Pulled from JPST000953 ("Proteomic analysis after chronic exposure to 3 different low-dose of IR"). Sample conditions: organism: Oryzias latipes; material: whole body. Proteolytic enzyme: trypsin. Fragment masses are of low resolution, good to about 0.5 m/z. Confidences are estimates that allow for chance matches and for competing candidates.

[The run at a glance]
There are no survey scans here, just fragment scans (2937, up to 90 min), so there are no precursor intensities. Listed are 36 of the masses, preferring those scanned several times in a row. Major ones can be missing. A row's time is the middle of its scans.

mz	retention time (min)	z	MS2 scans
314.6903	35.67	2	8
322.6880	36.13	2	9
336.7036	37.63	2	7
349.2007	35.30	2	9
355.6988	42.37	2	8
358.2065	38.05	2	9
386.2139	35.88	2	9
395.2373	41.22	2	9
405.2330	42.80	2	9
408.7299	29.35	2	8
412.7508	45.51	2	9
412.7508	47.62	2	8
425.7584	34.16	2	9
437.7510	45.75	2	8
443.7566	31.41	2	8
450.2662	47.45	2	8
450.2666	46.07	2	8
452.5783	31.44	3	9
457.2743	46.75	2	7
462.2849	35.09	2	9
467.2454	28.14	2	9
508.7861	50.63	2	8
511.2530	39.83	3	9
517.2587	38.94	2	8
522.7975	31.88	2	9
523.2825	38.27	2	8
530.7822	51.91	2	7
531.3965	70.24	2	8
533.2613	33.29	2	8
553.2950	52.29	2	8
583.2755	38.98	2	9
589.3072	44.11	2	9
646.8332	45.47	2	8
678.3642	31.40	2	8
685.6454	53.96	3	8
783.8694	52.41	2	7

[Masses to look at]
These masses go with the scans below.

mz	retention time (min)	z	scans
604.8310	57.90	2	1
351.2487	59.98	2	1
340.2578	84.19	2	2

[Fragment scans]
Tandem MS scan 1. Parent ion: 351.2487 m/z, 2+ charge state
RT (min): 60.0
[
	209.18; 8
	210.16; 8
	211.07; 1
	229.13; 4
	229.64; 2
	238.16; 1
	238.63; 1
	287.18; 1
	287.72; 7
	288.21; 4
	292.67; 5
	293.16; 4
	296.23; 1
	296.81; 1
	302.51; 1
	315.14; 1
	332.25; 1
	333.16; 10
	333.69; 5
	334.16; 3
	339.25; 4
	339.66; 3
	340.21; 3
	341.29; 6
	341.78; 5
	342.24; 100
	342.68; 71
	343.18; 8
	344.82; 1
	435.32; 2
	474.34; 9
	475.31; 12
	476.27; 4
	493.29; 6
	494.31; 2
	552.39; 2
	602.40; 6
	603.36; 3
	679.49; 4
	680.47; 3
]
Candidates, best first: no confident match

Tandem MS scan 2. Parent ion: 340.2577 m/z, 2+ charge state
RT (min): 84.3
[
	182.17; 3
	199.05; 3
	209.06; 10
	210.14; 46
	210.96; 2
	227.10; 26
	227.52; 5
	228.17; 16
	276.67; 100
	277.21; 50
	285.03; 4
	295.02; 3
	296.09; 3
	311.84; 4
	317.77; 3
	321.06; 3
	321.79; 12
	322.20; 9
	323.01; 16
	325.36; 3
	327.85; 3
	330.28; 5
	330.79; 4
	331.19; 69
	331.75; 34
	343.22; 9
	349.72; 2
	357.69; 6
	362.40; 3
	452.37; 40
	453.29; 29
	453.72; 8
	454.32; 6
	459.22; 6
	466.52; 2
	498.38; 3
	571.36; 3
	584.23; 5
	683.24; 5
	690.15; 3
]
Candidates, best first: unassigned

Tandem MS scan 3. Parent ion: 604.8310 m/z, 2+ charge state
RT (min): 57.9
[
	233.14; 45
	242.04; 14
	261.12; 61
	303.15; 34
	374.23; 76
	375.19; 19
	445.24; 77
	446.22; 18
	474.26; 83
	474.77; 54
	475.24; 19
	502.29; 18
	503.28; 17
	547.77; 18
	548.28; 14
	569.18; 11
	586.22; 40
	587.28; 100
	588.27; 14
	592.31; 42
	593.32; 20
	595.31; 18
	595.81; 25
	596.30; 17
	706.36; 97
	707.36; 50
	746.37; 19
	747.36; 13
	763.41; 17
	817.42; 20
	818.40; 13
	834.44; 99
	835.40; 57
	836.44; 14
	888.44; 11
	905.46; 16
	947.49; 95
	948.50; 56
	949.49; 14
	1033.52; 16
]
Candidates, best first:
- LFLQNFAAGAR picked at isotope +1, probability 99%
Peak labels: 303.15 -> y3 | 445.24 -> y5 | 592.31 -> y6 | 706.36 -> y7 | 834.44 -> y8 | 947.49 -> y9 | 547.77 -> y10++ | 261.12 -> b2 | 502.29 -> b4 | 763.41 -> b6 | 905.46 -> b8 | 1033.52 -> b10 | 746.37 -> b6-NH3 | 888.44 -> b8-NH3 | 233.14 -> a2 | 374.23 -> y4 or b3 | 474.26 -> y9++ or a4 | 817.42 -> b7-NH3 or y8-NH3 | 595.31 -> parent-H2O++ | 446.22 -> y5 isotope | 593.32 -> y6 isotope | 707.36 -> y7 isotope | 835.40 -> y8 isotope | 948.50 -> y9 isotope

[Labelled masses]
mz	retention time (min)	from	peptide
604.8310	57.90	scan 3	LFLQNFAAGAR picked at isotope +1
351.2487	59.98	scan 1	unlabelled
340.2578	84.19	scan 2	unlabelled